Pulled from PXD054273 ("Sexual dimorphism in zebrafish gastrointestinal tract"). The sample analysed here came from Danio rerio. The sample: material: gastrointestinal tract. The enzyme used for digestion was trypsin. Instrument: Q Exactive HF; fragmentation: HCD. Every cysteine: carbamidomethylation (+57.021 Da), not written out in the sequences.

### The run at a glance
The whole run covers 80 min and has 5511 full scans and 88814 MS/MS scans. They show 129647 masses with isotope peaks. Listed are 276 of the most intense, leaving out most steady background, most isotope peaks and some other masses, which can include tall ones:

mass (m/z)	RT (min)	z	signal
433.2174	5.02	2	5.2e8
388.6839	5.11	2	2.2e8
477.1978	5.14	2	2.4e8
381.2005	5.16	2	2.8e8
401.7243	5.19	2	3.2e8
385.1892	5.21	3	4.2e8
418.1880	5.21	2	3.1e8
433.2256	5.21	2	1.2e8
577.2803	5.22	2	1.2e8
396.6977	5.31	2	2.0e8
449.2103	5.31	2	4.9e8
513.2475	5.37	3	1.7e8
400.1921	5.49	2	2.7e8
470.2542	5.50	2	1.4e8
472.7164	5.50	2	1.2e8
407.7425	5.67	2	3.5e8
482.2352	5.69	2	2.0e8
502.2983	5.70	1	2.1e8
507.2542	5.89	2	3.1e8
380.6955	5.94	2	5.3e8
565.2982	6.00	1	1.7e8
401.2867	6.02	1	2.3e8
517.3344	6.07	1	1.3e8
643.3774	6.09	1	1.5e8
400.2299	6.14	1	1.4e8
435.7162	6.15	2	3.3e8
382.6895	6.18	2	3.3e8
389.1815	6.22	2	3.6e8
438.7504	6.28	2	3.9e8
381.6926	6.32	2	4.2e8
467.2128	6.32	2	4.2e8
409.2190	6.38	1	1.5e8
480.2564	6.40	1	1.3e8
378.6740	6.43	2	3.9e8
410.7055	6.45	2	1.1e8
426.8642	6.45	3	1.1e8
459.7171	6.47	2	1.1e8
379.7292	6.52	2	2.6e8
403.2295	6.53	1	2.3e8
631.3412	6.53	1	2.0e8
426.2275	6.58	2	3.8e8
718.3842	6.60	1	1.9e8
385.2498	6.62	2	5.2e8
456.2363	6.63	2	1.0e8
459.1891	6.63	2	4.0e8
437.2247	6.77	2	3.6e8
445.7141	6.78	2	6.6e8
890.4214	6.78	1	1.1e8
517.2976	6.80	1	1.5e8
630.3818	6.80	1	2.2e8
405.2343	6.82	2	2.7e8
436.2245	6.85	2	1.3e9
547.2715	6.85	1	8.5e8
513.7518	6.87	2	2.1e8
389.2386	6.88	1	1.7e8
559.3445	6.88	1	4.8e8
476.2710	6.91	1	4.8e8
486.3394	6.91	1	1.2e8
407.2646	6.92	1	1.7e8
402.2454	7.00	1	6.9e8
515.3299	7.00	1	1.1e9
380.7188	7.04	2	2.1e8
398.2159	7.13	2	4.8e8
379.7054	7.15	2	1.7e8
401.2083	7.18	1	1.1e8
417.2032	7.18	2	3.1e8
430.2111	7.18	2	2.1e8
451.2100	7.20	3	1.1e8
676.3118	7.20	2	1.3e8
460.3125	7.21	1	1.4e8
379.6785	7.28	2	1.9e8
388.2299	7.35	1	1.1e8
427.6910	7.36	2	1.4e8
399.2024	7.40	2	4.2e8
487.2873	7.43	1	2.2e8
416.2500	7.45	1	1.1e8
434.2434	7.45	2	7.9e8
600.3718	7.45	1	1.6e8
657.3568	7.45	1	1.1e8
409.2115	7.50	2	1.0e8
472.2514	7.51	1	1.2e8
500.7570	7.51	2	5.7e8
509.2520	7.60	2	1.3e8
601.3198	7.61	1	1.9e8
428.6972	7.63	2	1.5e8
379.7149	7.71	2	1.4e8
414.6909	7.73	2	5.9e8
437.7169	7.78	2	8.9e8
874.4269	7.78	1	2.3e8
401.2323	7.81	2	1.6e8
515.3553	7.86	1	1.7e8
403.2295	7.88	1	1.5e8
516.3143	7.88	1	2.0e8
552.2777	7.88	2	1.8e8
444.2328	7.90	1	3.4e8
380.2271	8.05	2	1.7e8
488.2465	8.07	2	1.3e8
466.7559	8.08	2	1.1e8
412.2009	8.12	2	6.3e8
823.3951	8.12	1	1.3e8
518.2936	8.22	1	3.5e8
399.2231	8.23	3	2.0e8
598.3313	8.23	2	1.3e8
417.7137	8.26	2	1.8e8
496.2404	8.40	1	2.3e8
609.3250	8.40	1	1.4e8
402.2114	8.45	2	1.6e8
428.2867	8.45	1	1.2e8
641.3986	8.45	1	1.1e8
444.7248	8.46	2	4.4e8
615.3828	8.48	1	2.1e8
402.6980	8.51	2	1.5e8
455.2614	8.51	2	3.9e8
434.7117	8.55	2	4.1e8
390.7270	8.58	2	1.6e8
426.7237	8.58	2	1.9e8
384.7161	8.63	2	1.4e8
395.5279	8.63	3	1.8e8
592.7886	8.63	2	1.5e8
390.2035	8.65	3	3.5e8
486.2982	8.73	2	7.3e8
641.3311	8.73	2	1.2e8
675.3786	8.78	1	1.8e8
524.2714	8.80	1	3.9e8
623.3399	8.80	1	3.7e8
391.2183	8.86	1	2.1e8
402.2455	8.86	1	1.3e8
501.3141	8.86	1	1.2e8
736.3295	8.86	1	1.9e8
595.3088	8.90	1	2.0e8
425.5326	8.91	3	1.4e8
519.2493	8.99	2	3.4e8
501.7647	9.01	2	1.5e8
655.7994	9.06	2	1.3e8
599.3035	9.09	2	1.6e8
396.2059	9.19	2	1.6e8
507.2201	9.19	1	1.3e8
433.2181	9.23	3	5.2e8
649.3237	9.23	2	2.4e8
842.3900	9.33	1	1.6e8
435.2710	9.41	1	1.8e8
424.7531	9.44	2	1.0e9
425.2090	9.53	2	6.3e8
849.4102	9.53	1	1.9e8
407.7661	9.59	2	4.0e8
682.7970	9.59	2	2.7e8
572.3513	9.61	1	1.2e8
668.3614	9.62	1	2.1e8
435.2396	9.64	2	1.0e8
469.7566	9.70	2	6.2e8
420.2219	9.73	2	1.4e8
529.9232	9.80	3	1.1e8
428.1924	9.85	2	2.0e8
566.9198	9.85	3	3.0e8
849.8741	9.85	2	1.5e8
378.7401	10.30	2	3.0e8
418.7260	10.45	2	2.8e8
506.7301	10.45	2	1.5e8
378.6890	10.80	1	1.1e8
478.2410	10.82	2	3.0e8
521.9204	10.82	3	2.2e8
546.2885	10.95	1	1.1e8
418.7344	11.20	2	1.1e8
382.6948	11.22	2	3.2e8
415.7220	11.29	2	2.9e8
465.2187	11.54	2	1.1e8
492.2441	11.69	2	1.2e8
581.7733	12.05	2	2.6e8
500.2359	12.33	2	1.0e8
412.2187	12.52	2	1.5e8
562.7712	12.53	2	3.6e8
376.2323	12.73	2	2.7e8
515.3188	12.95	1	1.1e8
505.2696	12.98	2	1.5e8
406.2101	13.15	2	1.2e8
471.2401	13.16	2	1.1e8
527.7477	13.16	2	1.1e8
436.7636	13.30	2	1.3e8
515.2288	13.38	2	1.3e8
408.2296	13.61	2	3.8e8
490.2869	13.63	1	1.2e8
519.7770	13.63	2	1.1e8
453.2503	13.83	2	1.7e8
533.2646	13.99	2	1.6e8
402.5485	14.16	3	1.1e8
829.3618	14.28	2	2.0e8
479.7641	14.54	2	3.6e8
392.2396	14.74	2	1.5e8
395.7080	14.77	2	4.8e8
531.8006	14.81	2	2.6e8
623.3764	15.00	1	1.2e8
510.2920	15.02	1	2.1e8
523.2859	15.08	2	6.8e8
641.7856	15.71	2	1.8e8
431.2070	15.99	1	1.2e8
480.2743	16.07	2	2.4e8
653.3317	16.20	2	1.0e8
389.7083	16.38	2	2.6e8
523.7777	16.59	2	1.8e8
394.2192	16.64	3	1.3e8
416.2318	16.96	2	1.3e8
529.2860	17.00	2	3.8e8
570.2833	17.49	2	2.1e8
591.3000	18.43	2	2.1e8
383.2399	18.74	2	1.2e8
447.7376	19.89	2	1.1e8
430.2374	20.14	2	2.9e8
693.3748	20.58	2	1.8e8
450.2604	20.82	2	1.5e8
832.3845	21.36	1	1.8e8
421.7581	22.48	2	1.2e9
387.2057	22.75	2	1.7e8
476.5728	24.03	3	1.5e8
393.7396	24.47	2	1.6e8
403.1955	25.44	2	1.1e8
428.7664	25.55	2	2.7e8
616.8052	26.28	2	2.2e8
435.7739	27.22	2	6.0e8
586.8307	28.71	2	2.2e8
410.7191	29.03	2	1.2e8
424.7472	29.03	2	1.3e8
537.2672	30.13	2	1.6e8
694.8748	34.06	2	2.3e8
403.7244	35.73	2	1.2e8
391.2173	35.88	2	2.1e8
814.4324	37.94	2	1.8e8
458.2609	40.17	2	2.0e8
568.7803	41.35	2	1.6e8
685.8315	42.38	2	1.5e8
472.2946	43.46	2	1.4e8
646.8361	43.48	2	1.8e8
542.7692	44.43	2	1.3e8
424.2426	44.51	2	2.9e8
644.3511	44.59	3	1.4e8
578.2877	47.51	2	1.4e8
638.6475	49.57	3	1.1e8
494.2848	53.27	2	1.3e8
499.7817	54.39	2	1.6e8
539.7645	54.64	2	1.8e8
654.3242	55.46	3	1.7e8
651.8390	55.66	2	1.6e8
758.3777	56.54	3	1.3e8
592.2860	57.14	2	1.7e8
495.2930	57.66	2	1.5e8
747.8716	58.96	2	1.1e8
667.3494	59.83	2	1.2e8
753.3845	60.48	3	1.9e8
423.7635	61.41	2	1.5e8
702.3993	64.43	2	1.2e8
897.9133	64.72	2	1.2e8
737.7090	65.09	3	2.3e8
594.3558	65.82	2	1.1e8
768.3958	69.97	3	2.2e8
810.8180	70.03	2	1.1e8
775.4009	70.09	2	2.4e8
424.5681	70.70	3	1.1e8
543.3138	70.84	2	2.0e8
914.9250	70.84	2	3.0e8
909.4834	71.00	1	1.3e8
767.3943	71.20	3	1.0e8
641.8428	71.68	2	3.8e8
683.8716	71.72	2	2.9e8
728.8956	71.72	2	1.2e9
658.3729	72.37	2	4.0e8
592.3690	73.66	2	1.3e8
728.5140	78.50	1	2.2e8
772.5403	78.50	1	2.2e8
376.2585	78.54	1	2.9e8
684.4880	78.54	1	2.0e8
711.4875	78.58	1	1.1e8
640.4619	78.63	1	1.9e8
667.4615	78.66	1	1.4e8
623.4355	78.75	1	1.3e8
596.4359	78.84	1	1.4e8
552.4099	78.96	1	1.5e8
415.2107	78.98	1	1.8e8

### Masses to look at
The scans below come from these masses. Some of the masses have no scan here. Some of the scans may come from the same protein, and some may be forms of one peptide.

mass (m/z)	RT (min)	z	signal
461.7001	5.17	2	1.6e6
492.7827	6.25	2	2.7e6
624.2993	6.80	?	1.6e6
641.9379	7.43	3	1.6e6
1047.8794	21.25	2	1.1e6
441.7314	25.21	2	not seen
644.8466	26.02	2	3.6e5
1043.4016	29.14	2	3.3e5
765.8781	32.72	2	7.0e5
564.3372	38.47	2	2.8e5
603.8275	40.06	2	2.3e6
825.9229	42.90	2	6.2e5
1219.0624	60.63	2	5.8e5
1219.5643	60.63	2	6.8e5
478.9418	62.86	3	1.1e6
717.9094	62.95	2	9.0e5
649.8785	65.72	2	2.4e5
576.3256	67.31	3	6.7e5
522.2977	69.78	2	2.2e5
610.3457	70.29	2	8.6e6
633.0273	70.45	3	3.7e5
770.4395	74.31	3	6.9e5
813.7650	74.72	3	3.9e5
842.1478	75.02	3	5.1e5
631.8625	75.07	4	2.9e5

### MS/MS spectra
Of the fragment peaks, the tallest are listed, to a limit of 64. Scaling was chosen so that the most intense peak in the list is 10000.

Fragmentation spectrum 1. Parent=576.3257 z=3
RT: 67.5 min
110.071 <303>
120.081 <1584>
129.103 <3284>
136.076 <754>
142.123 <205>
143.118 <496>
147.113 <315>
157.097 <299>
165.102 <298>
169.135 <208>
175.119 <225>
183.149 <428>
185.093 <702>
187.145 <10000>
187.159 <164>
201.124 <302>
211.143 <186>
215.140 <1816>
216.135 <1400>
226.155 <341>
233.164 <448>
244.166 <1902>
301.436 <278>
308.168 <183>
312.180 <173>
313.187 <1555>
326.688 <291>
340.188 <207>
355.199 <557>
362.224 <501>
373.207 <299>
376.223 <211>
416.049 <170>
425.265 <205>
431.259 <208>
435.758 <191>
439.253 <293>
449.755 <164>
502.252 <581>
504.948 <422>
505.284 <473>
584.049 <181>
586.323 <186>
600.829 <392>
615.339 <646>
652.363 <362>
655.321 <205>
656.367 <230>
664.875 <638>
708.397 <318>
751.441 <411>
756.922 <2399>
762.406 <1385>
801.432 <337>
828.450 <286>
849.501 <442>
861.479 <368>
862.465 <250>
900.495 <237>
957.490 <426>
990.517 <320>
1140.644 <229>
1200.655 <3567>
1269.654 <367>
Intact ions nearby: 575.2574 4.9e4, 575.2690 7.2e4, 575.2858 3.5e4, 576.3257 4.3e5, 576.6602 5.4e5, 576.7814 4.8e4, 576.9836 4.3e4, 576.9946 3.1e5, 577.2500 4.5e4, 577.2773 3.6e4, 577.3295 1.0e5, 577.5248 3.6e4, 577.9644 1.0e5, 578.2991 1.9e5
Ion assignments:
y1	147.113
y2	244.166
y3	373.207
y4	502.252
y5	615.339
y5++	308.168
y6	762.406
y7	861.479
y8	990.517
y10	1200.655
y10++	600.829
y11++	664.875
y12++	708.397
y13++	756.922
y13+++	504.948
b2	215.140
y1-H2O	129.103
y2-H2O	226.155
y3-H2O	355.199
y11-NH3++	656.367
a2	187.145
int(PS-CO)	157.097
int(LP-CO)	183.149
int(PS)	185.093
int(LP)	211.143
int(SK)	216.135
int(PSK)	313.187
int(PIE)	340.188
int(PIEV)	439.253
int(PIEVF)	586.323
Imm-F	120.081
y13+++ M+1	505.284
Possible sequences:
  TLPSKPIEVFIEEPK, probability 0.99

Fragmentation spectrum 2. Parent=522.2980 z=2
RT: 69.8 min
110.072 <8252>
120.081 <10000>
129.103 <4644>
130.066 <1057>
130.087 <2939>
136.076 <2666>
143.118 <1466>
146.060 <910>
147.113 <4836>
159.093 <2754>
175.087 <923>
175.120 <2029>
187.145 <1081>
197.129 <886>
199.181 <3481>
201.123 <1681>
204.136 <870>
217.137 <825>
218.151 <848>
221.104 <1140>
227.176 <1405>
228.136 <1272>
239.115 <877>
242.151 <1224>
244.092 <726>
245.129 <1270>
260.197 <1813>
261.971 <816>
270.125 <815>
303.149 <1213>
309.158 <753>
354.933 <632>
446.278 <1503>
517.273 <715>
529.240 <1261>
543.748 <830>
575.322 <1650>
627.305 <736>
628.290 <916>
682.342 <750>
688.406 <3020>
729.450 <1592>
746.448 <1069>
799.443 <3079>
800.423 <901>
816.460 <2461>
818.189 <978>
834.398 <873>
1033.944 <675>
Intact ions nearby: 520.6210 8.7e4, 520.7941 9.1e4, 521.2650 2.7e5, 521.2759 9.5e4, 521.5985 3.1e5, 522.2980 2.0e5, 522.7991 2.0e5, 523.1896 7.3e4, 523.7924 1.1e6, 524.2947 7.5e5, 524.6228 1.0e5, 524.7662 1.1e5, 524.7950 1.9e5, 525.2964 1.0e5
Ion assignments:
y1	147.113
y2	260.197
y3	446.278
y4	575.322
y5	688.406
y6	816.460
b3	228.136
y1-H2O	129.103
y1-NH3	130.087
y6-NH3	799.443
Imm-W	159.093
Possible sequences:
  GGLQIEWLK, probability 0.99

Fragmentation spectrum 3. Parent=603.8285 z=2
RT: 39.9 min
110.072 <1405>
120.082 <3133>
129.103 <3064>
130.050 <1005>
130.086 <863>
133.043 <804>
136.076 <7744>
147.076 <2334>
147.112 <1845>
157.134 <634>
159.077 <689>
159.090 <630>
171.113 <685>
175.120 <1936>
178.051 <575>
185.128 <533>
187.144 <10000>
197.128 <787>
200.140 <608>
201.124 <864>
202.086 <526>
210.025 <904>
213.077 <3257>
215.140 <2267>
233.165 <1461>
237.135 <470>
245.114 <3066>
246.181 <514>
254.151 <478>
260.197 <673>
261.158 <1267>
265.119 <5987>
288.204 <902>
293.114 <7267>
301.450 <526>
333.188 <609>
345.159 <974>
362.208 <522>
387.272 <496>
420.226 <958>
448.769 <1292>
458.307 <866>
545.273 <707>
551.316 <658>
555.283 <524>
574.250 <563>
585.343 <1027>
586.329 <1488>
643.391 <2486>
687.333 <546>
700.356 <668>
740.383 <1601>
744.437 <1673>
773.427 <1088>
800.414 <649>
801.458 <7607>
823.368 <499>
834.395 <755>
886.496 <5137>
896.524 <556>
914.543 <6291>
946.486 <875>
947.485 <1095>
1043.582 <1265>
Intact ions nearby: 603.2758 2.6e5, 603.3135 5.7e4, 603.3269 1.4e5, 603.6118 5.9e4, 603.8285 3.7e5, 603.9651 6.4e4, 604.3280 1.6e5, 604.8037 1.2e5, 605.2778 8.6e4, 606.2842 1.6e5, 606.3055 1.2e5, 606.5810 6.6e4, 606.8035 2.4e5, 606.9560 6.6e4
Ion assignments:
y1	175.120
y2	288.204
y3	387.272
y4	458.307
y6	643.391
y7	744.437
y8	801.458
y9	914.543
y10	1043.582
b2	293.114
y9-H2O	896.524
y9-H2O++	448.769
a2	265.119
int(GT)	159.077
int(LG)	171.113
Imm-Y	136.076
Possible sequences:
  YELGTGQAVLR, probability 0.99

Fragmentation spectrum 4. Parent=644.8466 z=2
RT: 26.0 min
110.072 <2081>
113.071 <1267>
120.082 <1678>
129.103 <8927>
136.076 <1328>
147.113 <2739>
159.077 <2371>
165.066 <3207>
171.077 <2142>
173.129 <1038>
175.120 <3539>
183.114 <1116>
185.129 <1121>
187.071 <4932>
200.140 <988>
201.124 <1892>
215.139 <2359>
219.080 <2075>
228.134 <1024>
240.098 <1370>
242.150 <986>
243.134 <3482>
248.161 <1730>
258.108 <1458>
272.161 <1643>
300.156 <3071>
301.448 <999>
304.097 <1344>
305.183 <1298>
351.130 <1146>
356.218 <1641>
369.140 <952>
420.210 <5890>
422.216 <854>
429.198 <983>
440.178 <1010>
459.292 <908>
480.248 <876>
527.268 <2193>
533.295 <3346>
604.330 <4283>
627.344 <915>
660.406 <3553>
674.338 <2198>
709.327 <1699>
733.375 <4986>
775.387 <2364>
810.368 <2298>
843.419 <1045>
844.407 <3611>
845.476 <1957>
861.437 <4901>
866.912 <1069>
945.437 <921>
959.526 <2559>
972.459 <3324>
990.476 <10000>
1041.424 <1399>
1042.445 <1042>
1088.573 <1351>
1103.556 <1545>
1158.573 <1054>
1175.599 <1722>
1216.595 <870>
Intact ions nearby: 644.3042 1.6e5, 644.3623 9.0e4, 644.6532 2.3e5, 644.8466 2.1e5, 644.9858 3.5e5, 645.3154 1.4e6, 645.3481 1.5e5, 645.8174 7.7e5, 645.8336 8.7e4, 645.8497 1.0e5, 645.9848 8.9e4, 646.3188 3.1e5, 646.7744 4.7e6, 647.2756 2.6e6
Ion assignments:
y1	175.120
y6	660.406
y9	959.526
y10	1088.573
y11	1175.599
b2	201.124
y11-NH3	1158.573
b2-H2O	183.114
a2	173.129
Possible sequences:
  ISENGQGTLTIR, probability 0.90

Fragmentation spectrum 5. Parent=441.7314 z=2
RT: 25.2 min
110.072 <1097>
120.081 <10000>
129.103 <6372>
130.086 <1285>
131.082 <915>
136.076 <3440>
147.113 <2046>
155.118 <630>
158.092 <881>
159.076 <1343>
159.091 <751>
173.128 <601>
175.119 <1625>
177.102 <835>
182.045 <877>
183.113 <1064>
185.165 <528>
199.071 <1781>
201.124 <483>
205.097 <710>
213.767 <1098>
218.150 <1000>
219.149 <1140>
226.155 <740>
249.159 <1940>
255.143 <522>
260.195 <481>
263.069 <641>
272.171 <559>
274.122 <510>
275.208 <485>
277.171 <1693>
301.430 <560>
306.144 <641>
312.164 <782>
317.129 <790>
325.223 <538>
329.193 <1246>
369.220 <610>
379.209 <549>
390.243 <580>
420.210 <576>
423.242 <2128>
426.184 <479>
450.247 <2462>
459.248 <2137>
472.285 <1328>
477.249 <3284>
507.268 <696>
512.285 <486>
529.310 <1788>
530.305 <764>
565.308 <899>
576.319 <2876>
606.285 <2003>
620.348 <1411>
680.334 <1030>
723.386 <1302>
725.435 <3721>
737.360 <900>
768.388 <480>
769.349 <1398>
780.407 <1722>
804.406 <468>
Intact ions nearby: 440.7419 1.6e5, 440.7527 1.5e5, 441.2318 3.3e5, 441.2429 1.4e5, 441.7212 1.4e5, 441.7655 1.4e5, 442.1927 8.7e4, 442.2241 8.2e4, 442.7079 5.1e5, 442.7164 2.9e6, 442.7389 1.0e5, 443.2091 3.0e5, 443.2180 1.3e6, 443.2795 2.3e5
Ion assignments:
y1	147.113
y2	260.195
y4	477.249
y5	576.319
y6	723.386
y7	780.407
b2	159.076
b3	306.144
y1-H2O	129.103
y1-NH3	130.086
a2	131.082
int(VGC)	317.129
Imm-F	120.081
Possible sequences:
  TGFVGCIK via the M+1 peak, probability 0.99

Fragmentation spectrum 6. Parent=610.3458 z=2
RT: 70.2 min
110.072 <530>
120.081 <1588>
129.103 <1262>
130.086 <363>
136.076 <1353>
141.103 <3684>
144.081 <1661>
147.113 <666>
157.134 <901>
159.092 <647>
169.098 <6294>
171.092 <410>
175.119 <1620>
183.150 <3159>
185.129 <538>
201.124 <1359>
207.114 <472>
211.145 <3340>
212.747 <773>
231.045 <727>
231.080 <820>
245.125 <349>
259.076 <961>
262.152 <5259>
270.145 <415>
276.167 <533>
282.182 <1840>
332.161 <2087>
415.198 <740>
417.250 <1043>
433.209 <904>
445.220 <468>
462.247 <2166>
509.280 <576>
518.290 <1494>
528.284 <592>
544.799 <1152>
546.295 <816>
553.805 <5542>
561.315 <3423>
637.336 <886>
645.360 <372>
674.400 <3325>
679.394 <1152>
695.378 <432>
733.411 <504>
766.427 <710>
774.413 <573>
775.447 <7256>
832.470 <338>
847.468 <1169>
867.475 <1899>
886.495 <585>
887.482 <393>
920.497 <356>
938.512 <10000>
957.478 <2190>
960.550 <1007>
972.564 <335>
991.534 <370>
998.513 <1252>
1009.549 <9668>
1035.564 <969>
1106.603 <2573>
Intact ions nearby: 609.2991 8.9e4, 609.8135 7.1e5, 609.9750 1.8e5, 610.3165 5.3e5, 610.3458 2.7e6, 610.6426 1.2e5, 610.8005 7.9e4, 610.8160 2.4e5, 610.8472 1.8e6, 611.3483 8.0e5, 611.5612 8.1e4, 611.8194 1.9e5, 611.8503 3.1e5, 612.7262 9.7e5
Ion assignments:
y1	175.119
y2	276.167
y3	462.247
y4	561.315
y5	674.400
y6	775.447
y7	938.512
y8	1009.549
y9	1106.603
y9++	553.805
b2	211.145
b3	282.182
b5	546.295
y3-NH3	445.220
y7-H2O	920.497
y8-H2O	991.534
y9-H2O++	544.799
b5-H2O	528.284
a2	183.150
int(PA-CO)	141.103
int(PA)	169.098
int(PAY)	332.161
int(PAYT)	433.209
int(PAYTLV)	645.360
Imm-Y	136.076
Imm-W	159.092
Possible sequences:
  LPAYTLVWTR, probability 0.99

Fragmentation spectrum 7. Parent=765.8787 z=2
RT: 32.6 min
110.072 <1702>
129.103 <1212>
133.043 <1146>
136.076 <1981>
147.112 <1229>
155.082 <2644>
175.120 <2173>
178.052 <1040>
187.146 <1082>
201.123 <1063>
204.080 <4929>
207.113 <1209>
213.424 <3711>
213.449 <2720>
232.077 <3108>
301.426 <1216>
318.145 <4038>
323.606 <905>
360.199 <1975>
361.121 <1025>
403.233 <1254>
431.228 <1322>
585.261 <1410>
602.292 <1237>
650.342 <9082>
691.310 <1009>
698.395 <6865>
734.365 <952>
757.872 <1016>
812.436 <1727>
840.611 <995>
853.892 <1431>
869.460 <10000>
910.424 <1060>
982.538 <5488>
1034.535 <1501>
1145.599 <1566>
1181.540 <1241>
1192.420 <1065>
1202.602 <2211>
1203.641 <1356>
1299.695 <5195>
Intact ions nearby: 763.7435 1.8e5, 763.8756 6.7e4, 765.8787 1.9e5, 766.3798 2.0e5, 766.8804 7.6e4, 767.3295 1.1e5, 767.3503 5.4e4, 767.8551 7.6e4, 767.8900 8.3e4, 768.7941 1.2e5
Ion assignments:
y1	175.120
y3	360.199
y6	698.395
y7	812.436
y8	869.460
y9	982.538
y10	1145.599
y12	1299.695
y12++	650.342
b2	232.077
a1	133.043
a2	204.080
int(PG)	155.082
int(PGY)	318.145
int(PGYI)	431.228
int(PGYIGN)	602.292
Imm-Y	136.076
Possible sequences:
  CAPGYIGNPQLGQR, probability 0.99

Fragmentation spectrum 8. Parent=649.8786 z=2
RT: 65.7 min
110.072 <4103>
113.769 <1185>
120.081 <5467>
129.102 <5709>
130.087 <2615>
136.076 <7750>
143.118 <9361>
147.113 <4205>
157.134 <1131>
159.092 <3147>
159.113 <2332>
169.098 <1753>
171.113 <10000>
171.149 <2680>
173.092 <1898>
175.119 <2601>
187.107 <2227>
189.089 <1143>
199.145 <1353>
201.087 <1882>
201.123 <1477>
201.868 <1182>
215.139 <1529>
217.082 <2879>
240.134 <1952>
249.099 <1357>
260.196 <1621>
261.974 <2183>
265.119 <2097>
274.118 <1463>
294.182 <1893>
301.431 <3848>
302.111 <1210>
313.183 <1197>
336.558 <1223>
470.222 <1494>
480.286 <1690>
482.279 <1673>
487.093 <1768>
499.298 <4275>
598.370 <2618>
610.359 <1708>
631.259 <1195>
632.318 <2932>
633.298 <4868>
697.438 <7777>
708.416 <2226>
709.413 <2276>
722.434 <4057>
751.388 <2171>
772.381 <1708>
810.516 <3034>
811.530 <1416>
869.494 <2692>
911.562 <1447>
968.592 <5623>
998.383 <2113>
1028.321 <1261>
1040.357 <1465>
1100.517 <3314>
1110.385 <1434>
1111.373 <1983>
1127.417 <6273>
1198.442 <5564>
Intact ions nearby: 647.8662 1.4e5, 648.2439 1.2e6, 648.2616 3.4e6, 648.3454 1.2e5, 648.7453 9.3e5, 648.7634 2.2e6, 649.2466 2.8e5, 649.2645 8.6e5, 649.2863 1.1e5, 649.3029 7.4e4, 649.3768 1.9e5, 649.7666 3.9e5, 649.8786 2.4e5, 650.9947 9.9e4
Ion assignments:
y1	175.119
y4	499.298
y5	598.370
y6	697.438
y7	810.516
y8	911.562
y9	968.592
b2	217.082
y4-NH3	482.279
b5-H2O	470.222
a2	189.089
Possible sequences:
  TDIGTLVVPNIR via the M+1 peak, probability 0.99

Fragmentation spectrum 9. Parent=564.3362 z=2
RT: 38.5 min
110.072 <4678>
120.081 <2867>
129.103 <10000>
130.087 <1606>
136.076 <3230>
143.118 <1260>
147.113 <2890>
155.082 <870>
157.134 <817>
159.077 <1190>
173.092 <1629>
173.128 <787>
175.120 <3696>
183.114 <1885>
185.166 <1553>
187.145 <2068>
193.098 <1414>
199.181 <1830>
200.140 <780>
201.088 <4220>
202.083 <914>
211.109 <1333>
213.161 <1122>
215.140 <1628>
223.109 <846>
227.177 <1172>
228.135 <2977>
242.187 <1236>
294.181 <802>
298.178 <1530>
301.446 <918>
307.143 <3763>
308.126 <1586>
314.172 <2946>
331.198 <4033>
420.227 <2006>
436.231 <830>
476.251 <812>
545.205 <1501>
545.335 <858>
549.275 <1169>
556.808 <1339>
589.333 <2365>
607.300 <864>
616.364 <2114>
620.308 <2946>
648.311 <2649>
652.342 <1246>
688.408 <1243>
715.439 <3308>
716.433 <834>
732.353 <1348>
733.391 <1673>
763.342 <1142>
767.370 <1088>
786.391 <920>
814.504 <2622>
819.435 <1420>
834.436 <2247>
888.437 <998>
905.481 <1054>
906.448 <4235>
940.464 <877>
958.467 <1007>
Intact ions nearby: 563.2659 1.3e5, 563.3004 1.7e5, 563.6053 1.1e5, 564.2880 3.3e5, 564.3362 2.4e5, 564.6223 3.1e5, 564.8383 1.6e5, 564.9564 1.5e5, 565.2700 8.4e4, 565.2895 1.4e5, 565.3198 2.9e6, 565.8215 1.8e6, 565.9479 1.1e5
Ion assignments:
y1	147.113
y3	331.198
y5	545.335
y6	616.364
y7	715.439
y8	814.504
b2	201.088
b3	314.172
y1-H2O	129.103
y1-NH3	130.087
a2	173.092
int(LPS)	298.178
Possible sequences:
  AEIVVATLPSK, probability 0.99

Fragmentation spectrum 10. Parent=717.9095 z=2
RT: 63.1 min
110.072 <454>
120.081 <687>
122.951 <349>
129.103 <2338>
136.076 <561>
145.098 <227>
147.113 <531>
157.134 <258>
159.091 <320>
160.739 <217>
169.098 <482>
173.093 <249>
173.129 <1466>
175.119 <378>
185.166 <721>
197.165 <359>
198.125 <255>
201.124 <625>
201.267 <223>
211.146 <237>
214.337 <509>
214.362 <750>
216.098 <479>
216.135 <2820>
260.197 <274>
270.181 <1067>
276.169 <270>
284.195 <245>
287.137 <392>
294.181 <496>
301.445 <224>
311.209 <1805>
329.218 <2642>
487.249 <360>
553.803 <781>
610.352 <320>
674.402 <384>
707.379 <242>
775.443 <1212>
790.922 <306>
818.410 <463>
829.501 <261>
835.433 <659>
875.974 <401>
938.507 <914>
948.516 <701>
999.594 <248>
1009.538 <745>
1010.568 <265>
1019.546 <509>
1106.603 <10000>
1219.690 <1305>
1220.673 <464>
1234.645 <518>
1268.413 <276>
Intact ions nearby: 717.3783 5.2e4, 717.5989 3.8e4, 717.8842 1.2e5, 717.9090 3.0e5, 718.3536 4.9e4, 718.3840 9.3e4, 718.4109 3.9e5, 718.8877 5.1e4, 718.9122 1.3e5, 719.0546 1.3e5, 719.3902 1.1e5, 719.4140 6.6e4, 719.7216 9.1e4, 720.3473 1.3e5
Compared with scan 6, this peptide measures about 215.13 Da heavier. The peaks in common include that scan's y1, y2, y5, y6, y7, y8, y9 and y9++.
Ion assignments:
y1	175.119
y2	276.169
y5	674.402
y6	775.443
y7	938.507
y8	1009.538
y9	1106.603
y9++	553.803
y10	1219.690
y10++	610.352
b2	216.135
b3	329.218
b2-H2O	198.125
b3-H2O	311.209
int(PA)	169.098
int(LP)	211.146
Imm-Y	136.076
Imm-W	159.091
Possible sequences:
  SKLPAYTLVWTR, probability 0.99

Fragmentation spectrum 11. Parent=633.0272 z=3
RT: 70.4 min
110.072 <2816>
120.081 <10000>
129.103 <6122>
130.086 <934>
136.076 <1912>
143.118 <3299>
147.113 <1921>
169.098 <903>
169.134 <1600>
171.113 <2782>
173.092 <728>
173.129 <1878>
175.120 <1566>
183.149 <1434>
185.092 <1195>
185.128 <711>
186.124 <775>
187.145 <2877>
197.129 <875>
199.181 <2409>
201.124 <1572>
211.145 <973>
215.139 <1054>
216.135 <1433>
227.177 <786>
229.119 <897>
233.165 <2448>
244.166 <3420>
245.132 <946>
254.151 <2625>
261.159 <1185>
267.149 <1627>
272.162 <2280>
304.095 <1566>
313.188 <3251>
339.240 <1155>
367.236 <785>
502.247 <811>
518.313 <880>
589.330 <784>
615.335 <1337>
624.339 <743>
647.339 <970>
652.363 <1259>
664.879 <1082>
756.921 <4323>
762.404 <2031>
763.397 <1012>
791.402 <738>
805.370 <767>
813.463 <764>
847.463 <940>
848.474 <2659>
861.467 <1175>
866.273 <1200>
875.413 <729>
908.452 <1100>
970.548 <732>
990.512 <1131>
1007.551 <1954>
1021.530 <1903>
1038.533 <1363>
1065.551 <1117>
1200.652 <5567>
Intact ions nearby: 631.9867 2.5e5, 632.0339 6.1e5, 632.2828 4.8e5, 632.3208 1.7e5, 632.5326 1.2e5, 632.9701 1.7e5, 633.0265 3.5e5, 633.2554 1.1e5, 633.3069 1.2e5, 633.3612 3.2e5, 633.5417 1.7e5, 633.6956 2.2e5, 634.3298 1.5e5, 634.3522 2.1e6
Compared with scan 1, the neutral mass is about 170.10 Da heavier. Shared peaks include scan 1's y4, y5, y6, y7, y8, y10, y11++ and y13++.
Ion assignments:
y1	147.113
y2	244.166
y4	502.247
y5	615.335
y6	762.404
y7	861.467
y8	990.512
y10	1200.652
y11++	664.879
y13++	756.921
y14++	813.463
b2	171.113
b3	272.162
y1-H2O	129.103
y1-NH3	130.086
b3-H2O	254.151
b4-H2O	367.236
a2	143.118
int(AT)	173.092
int(LP-CO)	183.149
int(PS)	185.092
int(TL-CO)	187.145
int(TL-H2O)	197.129
int(EV-CO)	201.124
int(LP)	211.145
int(TL)	215.139
int(SK)	216.135
int(EV)	229.119
int(FI-CO)	233.165
int(FI)	261.159
int(PSK)	313.188
int(KPI)	339.240
int(PSKPIE)	652.363
Imm-F	120.081
Possible sequences:
  VATLPSKPIEVFIEEPK, probability 0.99

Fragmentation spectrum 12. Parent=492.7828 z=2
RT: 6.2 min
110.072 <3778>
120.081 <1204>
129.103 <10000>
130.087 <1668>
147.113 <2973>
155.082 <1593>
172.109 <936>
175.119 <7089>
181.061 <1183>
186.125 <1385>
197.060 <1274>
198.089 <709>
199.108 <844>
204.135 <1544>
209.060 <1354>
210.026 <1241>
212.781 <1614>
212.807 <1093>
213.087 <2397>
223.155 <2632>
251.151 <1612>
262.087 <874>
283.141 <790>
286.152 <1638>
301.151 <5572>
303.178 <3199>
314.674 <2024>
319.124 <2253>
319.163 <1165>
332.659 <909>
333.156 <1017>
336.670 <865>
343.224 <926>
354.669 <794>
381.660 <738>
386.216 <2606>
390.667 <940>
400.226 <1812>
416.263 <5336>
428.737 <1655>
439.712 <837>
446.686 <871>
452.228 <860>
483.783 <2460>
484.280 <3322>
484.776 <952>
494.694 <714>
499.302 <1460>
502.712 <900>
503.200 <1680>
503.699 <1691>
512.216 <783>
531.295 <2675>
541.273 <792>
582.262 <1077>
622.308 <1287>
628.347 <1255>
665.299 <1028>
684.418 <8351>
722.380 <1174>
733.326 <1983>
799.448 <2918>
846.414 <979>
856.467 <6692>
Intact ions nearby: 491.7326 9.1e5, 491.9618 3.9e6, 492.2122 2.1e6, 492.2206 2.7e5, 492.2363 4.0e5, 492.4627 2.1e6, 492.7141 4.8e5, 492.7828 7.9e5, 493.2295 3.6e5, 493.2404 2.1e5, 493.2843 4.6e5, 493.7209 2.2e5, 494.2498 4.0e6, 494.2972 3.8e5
Ion assignments:
y1	175.119
y3	386.216
y4	499.302
y6	684.418
y7	799.448
y7++	400.226
y8	856.467
y8++	428.737
b2	186.125
b3	301.151
b3-H2O	283.141
precursor-H2O++	483.783
Possible sequences:
  KGN(+0.98)GKLPNR, probability 0.99

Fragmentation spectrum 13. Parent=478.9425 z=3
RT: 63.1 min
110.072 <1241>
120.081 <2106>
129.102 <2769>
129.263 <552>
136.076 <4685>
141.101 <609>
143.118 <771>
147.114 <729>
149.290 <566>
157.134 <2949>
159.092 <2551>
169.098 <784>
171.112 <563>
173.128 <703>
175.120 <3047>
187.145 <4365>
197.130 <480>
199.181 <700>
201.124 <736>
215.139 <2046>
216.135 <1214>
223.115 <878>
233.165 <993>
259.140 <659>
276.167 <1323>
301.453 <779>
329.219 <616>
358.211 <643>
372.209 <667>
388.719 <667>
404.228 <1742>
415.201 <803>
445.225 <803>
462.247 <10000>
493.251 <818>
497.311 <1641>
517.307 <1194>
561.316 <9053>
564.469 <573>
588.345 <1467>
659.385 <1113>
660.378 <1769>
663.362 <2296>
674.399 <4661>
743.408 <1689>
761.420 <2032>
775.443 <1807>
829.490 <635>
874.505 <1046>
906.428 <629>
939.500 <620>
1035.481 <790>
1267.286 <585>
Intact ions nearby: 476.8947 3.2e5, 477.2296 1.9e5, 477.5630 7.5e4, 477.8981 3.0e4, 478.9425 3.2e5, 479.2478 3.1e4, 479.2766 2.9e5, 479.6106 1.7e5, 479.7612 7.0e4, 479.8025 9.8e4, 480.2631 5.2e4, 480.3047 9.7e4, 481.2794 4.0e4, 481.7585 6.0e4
Same neutral mass as scan 10, at another charge and at about the same time. Recurring here: that scan's b2, b3, y1, y2, y5 and y6.
Ion assignments:
y1	175.120
y2	276.167
y3	462.247
y4	561.316
y5	674.399
y6	775.443
b2	216.135
b3	329.219
b5	497.311
b6	660.378
b7	761.420
b8	874.505
y2-NH3	259.140
y3-NH3	445.225
y3-NH3++	223.115
b7-H2O	743.408
b7-H2O++	372.209
int(PA-CO)	141.101
int(PA)	169.098
int(TL-CO)	187.145
int(TL-H2O)	197.130
int(TL)	215.139
Imm-Y	136.076
Imm-W	159.092
Possible sequences:
  SKLPAYTLVWTR, probability 0.99

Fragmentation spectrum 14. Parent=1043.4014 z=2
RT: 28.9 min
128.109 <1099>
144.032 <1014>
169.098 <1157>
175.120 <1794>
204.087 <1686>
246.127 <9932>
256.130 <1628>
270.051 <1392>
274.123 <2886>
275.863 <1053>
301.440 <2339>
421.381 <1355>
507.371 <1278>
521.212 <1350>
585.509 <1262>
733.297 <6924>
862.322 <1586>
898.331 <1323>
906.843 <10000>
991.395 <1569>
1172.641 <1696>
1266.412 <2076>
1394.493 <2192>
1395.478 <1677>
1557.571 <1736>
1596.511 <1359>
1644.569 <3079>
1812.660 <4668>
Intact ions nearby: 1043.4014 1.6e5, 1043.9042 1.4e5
Ion assignments:
y1	175.120
y4	521.212
y6	733.297
y7	862.322
y8	991.395
y10	1266.412
y11	1394.493
y12	1557.571
y13	1644.569
y15	1812.660
y15++	906.843
b2	274.123
y15-NH3++	898.331
a2	246.127
int(PA)	169.098
int(PAS)	256.130
Possible sequences:
  CIPASYQCDEEPDCADR, probability 0.99

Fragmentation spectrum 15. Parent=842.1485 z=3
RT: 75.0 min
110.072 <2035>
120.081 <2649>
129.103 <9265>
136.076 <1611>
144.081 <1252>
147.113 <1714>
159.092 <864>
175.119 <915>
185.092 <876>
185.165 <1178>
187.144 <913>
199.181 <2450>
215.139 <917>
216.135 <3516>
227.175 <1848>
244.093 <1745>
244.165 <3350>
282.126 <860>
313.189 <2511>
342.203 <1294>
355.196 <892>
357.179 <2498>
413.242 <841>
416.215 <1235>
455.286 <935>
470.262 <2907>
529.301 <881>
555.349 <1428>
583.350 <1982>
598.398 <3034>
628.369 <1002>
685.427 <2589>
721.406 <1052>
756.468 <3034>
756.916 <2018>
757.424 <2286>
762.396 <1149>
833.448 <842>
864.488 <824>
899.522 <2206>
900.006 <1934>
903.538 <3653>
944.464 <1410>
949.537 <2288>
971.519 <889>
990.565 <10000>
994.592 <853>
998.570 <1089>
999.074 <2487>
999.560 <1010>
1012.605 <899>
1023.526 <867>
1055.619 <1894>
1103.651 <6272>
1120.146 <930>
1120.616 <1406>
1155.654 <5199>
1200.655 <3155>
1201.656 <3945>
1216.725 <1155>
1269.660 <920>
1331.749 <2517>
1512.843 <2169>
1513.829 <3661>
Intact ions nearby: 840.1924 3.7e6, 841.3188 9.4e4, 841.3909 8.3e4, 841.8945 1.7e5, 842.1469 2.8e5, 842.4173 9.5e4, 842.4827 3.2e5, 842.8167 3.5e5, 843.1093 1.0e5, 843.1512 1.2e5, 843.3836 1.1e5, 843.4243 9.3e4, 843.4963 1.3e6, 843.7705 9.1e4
Compared with scan 11, the neutral mass is about 627.36 Da heavier. Recurring here: that scan's y1, y2, y6, y10 and y13++. Moved by the same mass: that scan's b3 to 899.522 (b9 here).
Ion assignments:
y1	147.113
y2	244.165
y6	762.396
y10	1200.655
y13	1512.843
y13++	756.916
y18++	998.570
b2	216.135
b4	416.215
b5	529.301
b6	628.369
b9	899.522
b10	1012.605
y1-H2O	129.103
y3-H2O	355.196
b10-H2O	994.592
int(PSK)	313.189
int(EIV)	342.203
int(AEIV)	413.242
Imm-F	120.081
y13++ M+1	757.424
y18++ M+1	999.074
y10 M+1	1201.656
Possible sequences:
  SKAEIVVATLPSKPIEVFIEEPK, probability 0.90

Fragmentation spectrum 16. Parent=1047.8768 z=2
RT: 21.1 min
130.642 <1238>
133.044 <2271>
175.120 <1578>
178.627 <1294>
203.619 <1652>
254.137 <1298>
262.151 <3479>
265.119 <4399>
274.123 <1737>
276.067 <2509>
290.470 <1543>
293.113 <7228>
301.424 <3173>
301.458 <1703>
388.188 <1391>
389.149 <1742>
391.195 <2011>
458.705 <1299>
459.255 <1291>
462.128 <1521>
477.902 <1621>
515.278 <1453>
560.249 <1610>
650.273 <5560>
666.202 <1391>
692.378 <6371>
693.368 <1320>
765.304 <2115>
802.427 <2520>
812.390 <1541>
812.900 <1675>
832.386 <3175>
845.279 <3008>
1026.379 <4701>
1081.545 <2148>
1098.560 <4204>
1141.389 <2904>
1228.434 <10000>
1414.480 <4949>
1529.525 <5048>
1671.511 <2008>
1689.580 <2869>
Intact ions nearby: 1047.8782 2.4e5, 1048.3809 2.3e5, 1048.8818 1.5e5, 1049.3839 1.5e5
Ion assignments:
y1	175.120
y2	262.151
y3	391.195
y6	650.273
y7	765.304
y9	1026.379
y10	1141.389
y11	1228.434
y13	1414.480
y14	1529.525
y15	1689.580
y15++	845.279
b2	293.113
b3-H2O	388.188
a2	265.119
int(LC)	274.123
int(CD)	276.067
int(LCD)	389.149
int(CDGE)	462.128
Imm-C(cam)	133.044
Possible sequences:
  EYLCDGESDCTDGSDESR, probability 0.99

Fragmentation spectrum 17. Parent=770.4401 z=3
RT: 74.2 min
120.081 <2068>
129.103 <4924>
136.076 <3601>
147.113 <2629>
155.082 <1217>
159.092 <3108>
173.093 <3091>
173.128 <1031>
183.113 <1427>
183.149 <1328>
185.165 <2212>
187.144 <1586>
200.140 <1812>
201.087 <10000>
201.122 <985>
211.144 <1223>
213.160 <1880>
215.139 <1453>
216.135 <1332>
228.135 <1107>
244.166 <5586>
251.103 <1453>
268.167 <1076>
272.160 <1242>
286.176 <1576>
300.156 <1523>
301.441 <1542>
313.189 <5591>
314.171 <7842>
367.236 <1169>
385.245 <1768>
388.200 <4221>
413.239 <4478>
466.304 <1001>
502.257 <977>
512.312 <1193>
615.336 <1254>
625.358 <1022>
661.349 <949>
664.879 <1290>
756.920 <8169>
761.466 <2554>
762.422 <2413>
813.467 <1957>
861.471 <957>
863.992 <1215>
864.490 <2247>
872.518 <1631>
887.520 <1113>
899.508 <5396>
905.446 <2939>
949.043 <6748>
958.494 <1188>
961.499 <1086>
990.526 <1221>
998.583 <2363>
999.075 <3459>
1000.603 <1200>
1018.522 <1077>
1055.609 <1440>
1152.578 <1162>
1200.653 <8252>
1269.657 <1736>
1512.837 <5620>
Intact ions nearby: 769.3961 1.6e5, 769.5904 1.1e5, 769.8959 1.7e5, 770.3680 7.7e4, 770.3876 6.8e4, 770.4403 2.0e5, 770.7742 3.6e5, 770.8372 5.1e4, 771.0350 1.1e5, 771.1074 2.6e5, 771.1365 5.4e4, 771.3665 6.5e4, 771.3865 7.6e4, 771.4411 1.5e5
Compared with scan 15, this peptide measures about 215.13 Da lighter. Shared peaks include that scan's y1, y2, y10, y13, y13++ and y18++. Moved by the same mass: scan 15's b4 to 201.087 (b2 here), b5 to 314.171 (b3 here), b6 to 413.239 (b4 here).
Ion assignments:
y1	147.113
y2	244.166
y4	502.257
y5	615.336
y7	861.471
y8	990.526
y10	1200.653
y11++	664.879
y13	1512.837
y13++	756.920
y14++	813.467
y15++	863.992
y16++	899.508
y17++	949.043
y18++	998.583
b2	201.087
b3	314.171
b4	413.239
b5	512.312
y1-H2O	129.103
a2	173.093
a3	286.176
a4	385.245
int(LP-CO)	183.149
int(IV-CO)	185.165
int(TL-CO)	187.144
int(LP)	211.144
int(IV)	213.160
int(TL)	215.139
int(SK)	216.135
int(VAT)	272.160
int(PSK)	313.189
Imm-F	120.081
y15++ M+1	864.490
Possible sequences:
  AEIVVATLPSKPIEVFIEEPK, probability 0.99

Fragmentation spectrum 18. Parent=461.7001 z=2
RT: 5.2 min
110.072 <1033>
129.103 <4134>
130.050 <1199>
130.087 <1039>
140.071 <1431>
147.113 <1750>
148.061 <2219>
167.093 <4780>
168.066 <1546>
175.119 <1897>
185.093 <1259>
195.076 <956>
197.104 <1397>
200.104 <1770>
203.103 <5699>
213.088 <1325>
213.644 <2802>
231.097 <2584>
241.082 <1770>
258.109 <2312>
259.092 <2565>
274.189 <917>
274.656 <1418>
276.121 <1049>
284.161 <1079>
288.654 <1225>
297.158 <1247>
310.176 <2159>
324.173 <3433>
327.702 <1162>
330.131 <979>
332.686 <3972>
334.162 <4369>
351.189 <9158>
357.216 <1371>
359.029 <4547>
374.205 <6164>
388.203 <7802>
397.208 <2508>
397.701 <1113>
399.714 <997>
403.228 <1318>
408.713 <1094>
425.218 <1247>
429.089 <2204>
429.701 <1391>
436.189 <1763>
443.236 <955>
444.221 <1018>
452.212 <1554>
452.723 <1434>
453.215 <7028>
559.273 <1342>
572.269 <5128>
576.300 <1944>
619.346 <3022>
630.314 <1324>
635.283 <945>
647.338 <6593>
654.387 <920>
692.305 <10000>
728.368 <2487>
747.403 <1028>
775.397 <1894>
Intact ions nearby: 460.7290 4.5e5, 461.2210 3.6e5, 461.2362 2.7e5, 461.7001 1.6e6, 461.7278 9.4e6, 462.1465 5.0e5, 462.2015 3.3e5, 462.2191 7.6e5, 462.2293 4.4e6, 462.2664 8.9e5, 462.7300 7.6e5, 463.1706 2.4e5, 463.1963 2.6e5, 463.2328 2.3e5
Ion assignments:
y1	147.113
y3	436.189
y5	635.283
y6	692.305
b2	231.097
y1-H2O	129.103
y1-NH3	130.087
b2-H2O	213.088
a2	203.103
Possible sequences:
  TEGAQCEK, probability 0.95

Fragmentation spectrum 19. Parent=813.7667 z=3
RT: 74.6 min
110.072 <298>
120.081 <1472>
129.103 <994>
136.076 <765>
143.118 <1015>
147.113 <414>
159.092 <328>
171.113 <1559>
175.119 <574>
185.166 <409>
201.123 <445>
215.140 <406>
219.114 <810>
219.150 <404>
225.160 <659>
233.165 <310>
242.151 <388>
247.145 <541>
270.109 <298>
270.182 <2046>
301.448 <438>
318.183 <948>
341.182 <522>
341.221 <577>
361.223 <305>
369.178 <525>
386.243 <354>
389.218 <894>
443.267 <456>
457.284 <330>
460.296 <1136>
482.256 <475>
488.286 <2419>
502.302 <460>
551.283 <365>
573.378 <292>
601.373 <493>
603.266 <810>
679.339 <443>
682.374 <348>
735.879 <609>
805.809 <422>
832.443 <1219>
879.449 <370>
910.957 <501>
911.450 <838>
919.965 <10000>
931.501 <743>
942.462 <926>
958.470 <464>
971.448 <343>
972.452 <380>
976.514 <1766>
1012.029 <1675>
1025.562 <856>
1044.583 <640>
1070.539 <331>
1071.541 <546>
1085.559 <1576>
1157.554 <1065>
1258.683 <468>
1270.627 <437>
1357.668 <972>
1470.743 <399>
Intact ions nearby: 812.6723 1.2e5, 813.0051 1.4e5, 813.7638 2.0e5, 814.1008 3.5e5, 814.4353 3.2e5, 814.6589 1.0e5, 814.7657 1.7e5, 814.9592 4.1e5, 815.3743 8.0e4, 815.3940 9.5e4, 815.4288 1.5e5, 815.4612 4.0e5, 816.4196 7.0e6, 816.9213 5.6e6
Ion assignments:
y1	175.119
y5	603.266
y8	942.462
y10	1157.554
y11	1270.627
y12	1357.668
y12++	679.339
y13	1470.743
y13++	735.879
y17++	919.965
y18++	976.514
y19++	1012.029
y20++	1085.559
b2	171.113
b3	270.182
b5	488.286
b6	601.373
y17-H2O++	910.957
y17-NH3++	911.450
a2	143.118
a5	460.296
a6	573.378
int(LS)	201.123
int(FA)	219.114
int(VF-CO)	219.150
int(VF)	247.145
int(PDG)	270.109
int(VFA)	318.183
int(PDGV)	369.178
Imm-F	120.081
Possible sequences:
  GLVFAIPDGVLSLSQKPNPGNCR, probability 0.99

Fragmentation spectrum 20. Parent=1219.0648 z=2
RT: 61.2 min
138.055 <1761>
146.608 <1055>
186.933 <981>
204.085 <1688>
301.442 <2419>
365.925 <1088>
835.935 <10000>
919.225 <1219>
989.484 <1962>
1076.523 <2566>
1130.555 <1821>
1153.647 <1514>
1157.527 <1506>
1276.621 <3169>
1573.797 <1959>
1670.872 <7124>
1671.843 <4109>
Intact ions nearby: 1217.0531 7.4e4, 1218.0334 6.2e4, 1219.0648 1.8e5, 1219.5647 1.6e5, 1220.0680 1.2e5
Ion assignments:
y9	989.484
y10	1076.523
y12	1276.621
y15	1573.797
y16	1670.872
y16++	835.935
Possible sequences:
  SDEFGCAPPTVTVSPEESITASR, probability 0.60

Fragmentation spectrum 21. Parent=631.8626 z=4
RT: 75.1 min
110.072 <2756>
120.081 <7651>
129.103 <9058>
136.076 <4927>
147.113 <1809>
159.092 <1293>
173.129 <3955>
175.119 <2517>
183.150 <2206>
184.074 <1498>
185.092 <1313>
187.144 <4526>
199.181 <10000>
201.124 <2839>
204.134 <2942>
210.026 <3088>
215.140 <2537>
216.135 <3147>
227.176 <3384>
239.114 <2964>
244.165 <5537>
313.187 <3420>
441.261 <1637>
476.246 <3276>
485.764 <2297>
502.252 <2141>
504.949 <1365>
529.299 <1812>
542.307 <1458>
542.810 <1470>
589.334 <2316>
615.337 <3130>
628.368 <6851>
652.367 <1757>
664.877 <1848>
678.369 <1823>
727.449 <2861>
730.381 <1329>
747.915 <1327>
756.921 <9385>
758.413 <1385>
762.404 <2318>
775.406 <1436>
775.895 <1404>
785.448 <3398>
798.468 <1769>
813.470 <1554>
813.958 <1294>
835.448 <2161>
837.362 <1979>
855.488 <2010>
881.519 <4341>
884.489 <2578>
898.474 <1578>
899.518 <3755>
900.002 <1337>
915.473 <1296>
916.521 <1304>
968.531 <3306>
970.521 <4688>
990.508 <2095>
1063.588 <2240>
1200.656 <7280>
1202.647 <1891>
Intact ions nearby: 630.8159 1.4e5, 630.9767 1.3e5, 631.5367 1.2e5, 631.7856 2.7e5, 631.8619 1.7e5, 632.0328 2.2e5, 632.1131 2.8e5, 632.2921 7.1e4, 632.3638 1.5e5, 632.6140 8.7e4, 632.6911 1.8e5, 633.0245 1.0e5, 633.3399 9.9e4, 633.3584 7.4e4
The same neutral mass as scan 15, in a different charge state and at about the same time. Shared peaks include scan 15's b5, b6, b9, y1, y2, y6, y10 and y13++.
Ion assignments:
y1	147.113
y2	244.165
y4	502.252
y5	615.337
y6	762.404
y8	990.508
y10	1200.656
y11++	664.877
y13++	756.921
y13+++	504.949
y14++	813.470
b2	216.135
b5	529.299
b6	628.368
b8	798.468
b9	899.518
y1-H2O	129.103
y13-H2O++	747.915
b9-H2O	881.519
b9-H2O++	441.261
int(PSK)	313.187
int(PSKPIE)	652.367
Imm-F	120.081
Possible sequences:
  SKAEIVVATLPSKPIEVFIEEPK, probability 0.99

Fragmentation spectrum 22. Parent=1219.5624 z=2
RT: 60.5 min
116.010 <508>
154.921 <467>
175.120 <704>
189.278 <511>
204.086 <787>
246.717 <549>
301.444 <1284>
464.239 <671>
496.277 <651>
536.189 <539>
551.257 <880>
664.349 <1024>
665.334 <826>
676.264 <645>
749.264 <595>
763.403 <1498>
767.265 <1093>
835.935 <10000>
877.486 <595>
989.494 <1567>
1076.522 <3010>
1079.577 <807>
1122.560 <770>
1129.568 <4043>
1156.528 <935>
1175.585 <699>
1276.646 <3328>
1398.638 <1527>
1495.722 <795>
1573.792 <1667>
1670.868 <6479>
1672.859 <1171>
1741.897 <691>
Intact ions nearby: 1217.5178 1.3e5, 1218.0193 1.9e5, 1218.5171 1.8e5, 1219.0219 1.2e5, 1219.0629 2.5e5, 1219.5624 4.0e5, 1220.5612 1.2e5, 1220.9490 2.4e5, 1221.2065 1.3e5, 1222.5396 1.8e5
Ion assignments:
y1	175.120
y7	763.403
y9	989.494
y10	1076.522
y11	1175.585
y12	1276.646
y15	1573.792
y16	1670.868
y16++	835.935
y17	1741.897
b5	536.189
b7	767.265
b7-H2O	749.264
int(PPTVT)	496.277
Possible sequences:
  SDEFGCAPPTVTVSPEESITASR via the M+1 peak, probability 0.90

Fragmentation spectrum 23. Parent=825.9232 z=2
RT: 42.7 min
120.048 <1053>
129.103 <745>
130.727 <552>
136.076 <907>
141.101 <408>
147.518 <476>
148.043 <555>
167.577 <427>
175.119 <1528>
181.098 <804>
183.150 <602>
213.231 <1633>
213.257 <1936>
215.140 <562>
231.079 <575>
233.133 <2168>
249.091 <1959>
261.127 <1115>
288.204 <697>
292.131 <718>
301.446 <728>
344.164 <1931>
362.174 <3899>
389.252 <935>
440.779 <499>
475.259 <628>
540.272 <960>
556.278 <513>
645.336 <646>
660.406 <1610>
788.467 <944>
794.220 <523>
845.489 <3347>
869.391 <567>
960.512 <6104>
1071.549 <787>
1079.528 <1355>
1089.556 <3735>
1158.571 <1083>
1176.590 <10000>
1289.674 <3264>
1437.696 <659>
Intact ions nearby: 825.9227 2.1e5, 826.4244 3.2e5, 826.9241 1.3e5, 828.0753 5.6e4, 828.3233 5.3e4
Ion assignments:
y1	175.119
y2	288.204
y3	389.252
y6	660.406
y7	788.467
y8	845.489
y9	960.512
y10	1089.556
y11	1176.590
y12	1289.674
y12++	645.336
b2	215.140
b3	362.174
b4	475.259
y10-H2O	1071.549
y11-H2O	1158.571
b3-H2O	344.164
int(TM(+15.99)-H2O)	231.079
int(M(+15.99)I-CO)	233.133
int(TM(+15.99))	249.091
int(M(+15.99)I)	261.127
Possible sequences:
  ITM(+15.99)ISEN(+0.98)GQGTLTIR, probability 0.99

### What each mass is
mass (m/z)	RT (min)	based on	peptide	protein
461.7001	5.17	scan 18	TEGAQCEK	hspg2
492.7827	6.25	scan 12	KGN(+0.98)GKLPNR	hspg2
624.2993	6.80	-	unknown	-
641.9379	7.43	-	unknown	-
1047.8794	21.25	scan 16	EYLCDGESDCTDGSDESR	hspg2
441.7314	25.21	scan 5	TGFVGCIK via the M+1 peak	hspg2
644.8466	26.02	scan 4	ISENGQGTLTIR	hspg2
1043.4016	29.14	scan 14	CIPASYQCDEEPDCADR	hspg2
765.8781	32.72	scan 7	CAPGYIGNPQLGQR	hspg2
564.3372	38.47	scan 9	AEIVVATLPSK	hspg2
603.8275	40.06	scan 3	YELGTGQAVLR	hspg2
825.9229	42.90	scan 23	ITM(+15.99)ISEN(+0.98)GQGTLTIR	hspg2
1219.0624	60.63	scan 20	SDEFGCAPPTVTVSPEESITASR (uncertain)	hspg2, if the peptide is right
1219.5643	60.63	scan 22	SDEFGCAPPTVTVSPEESITASR via the M+1 peak	hspg2
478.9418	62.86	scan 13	SKLPAYTLVWTR	hspg2
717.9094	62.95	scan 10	SKLPAYTLVWTR	hspg2
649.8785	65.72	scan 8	TDIGTLVVPNIR via the M+1 peak	hspg2
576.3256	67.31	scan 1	TLPSKPIEVFIEEPK	hspg2
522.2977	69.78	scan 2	GGLQIEWLK	hspg2
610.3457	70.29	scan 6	LPAYTLVWTR	hspg2
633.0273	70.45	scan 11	VATLPSKPIEVFIEEPK	hspg2
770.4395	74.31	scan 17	AEIVVATLPSKPIEVFIEEPK	hspg2
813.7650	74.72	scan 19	GLVFAIPDGVLSLSQKPNPGNCR	hspg2
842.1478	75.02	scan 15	SKAEIVVATLPSKPIEVFIEEPK	hspg2
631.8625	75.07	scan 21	SKAEIVVATLPSKPIEVFIEEPK	hspg2

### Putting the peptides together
- Scans 1, 2, 3, 4, 5, 6, 7, 8, 9, 10, 11, 12, 13, 14, 15, 16, 17, 18, 19, 21, 22 and 23: 20 peptides of Basement membrane-specific heparan sulfate proteoglycan core protein isoform X6 (hspg2, A0A8M9PWW1). These scans cover residues 293-310, 373-412, 445-459, 478-500, 779-786, 1236-1249, 1887-1909, 1927-1947, 2184-2195, 2712-2720, 3098-3105 and 3277-3287 of its 3691 residues. Scan 20 may belong here too.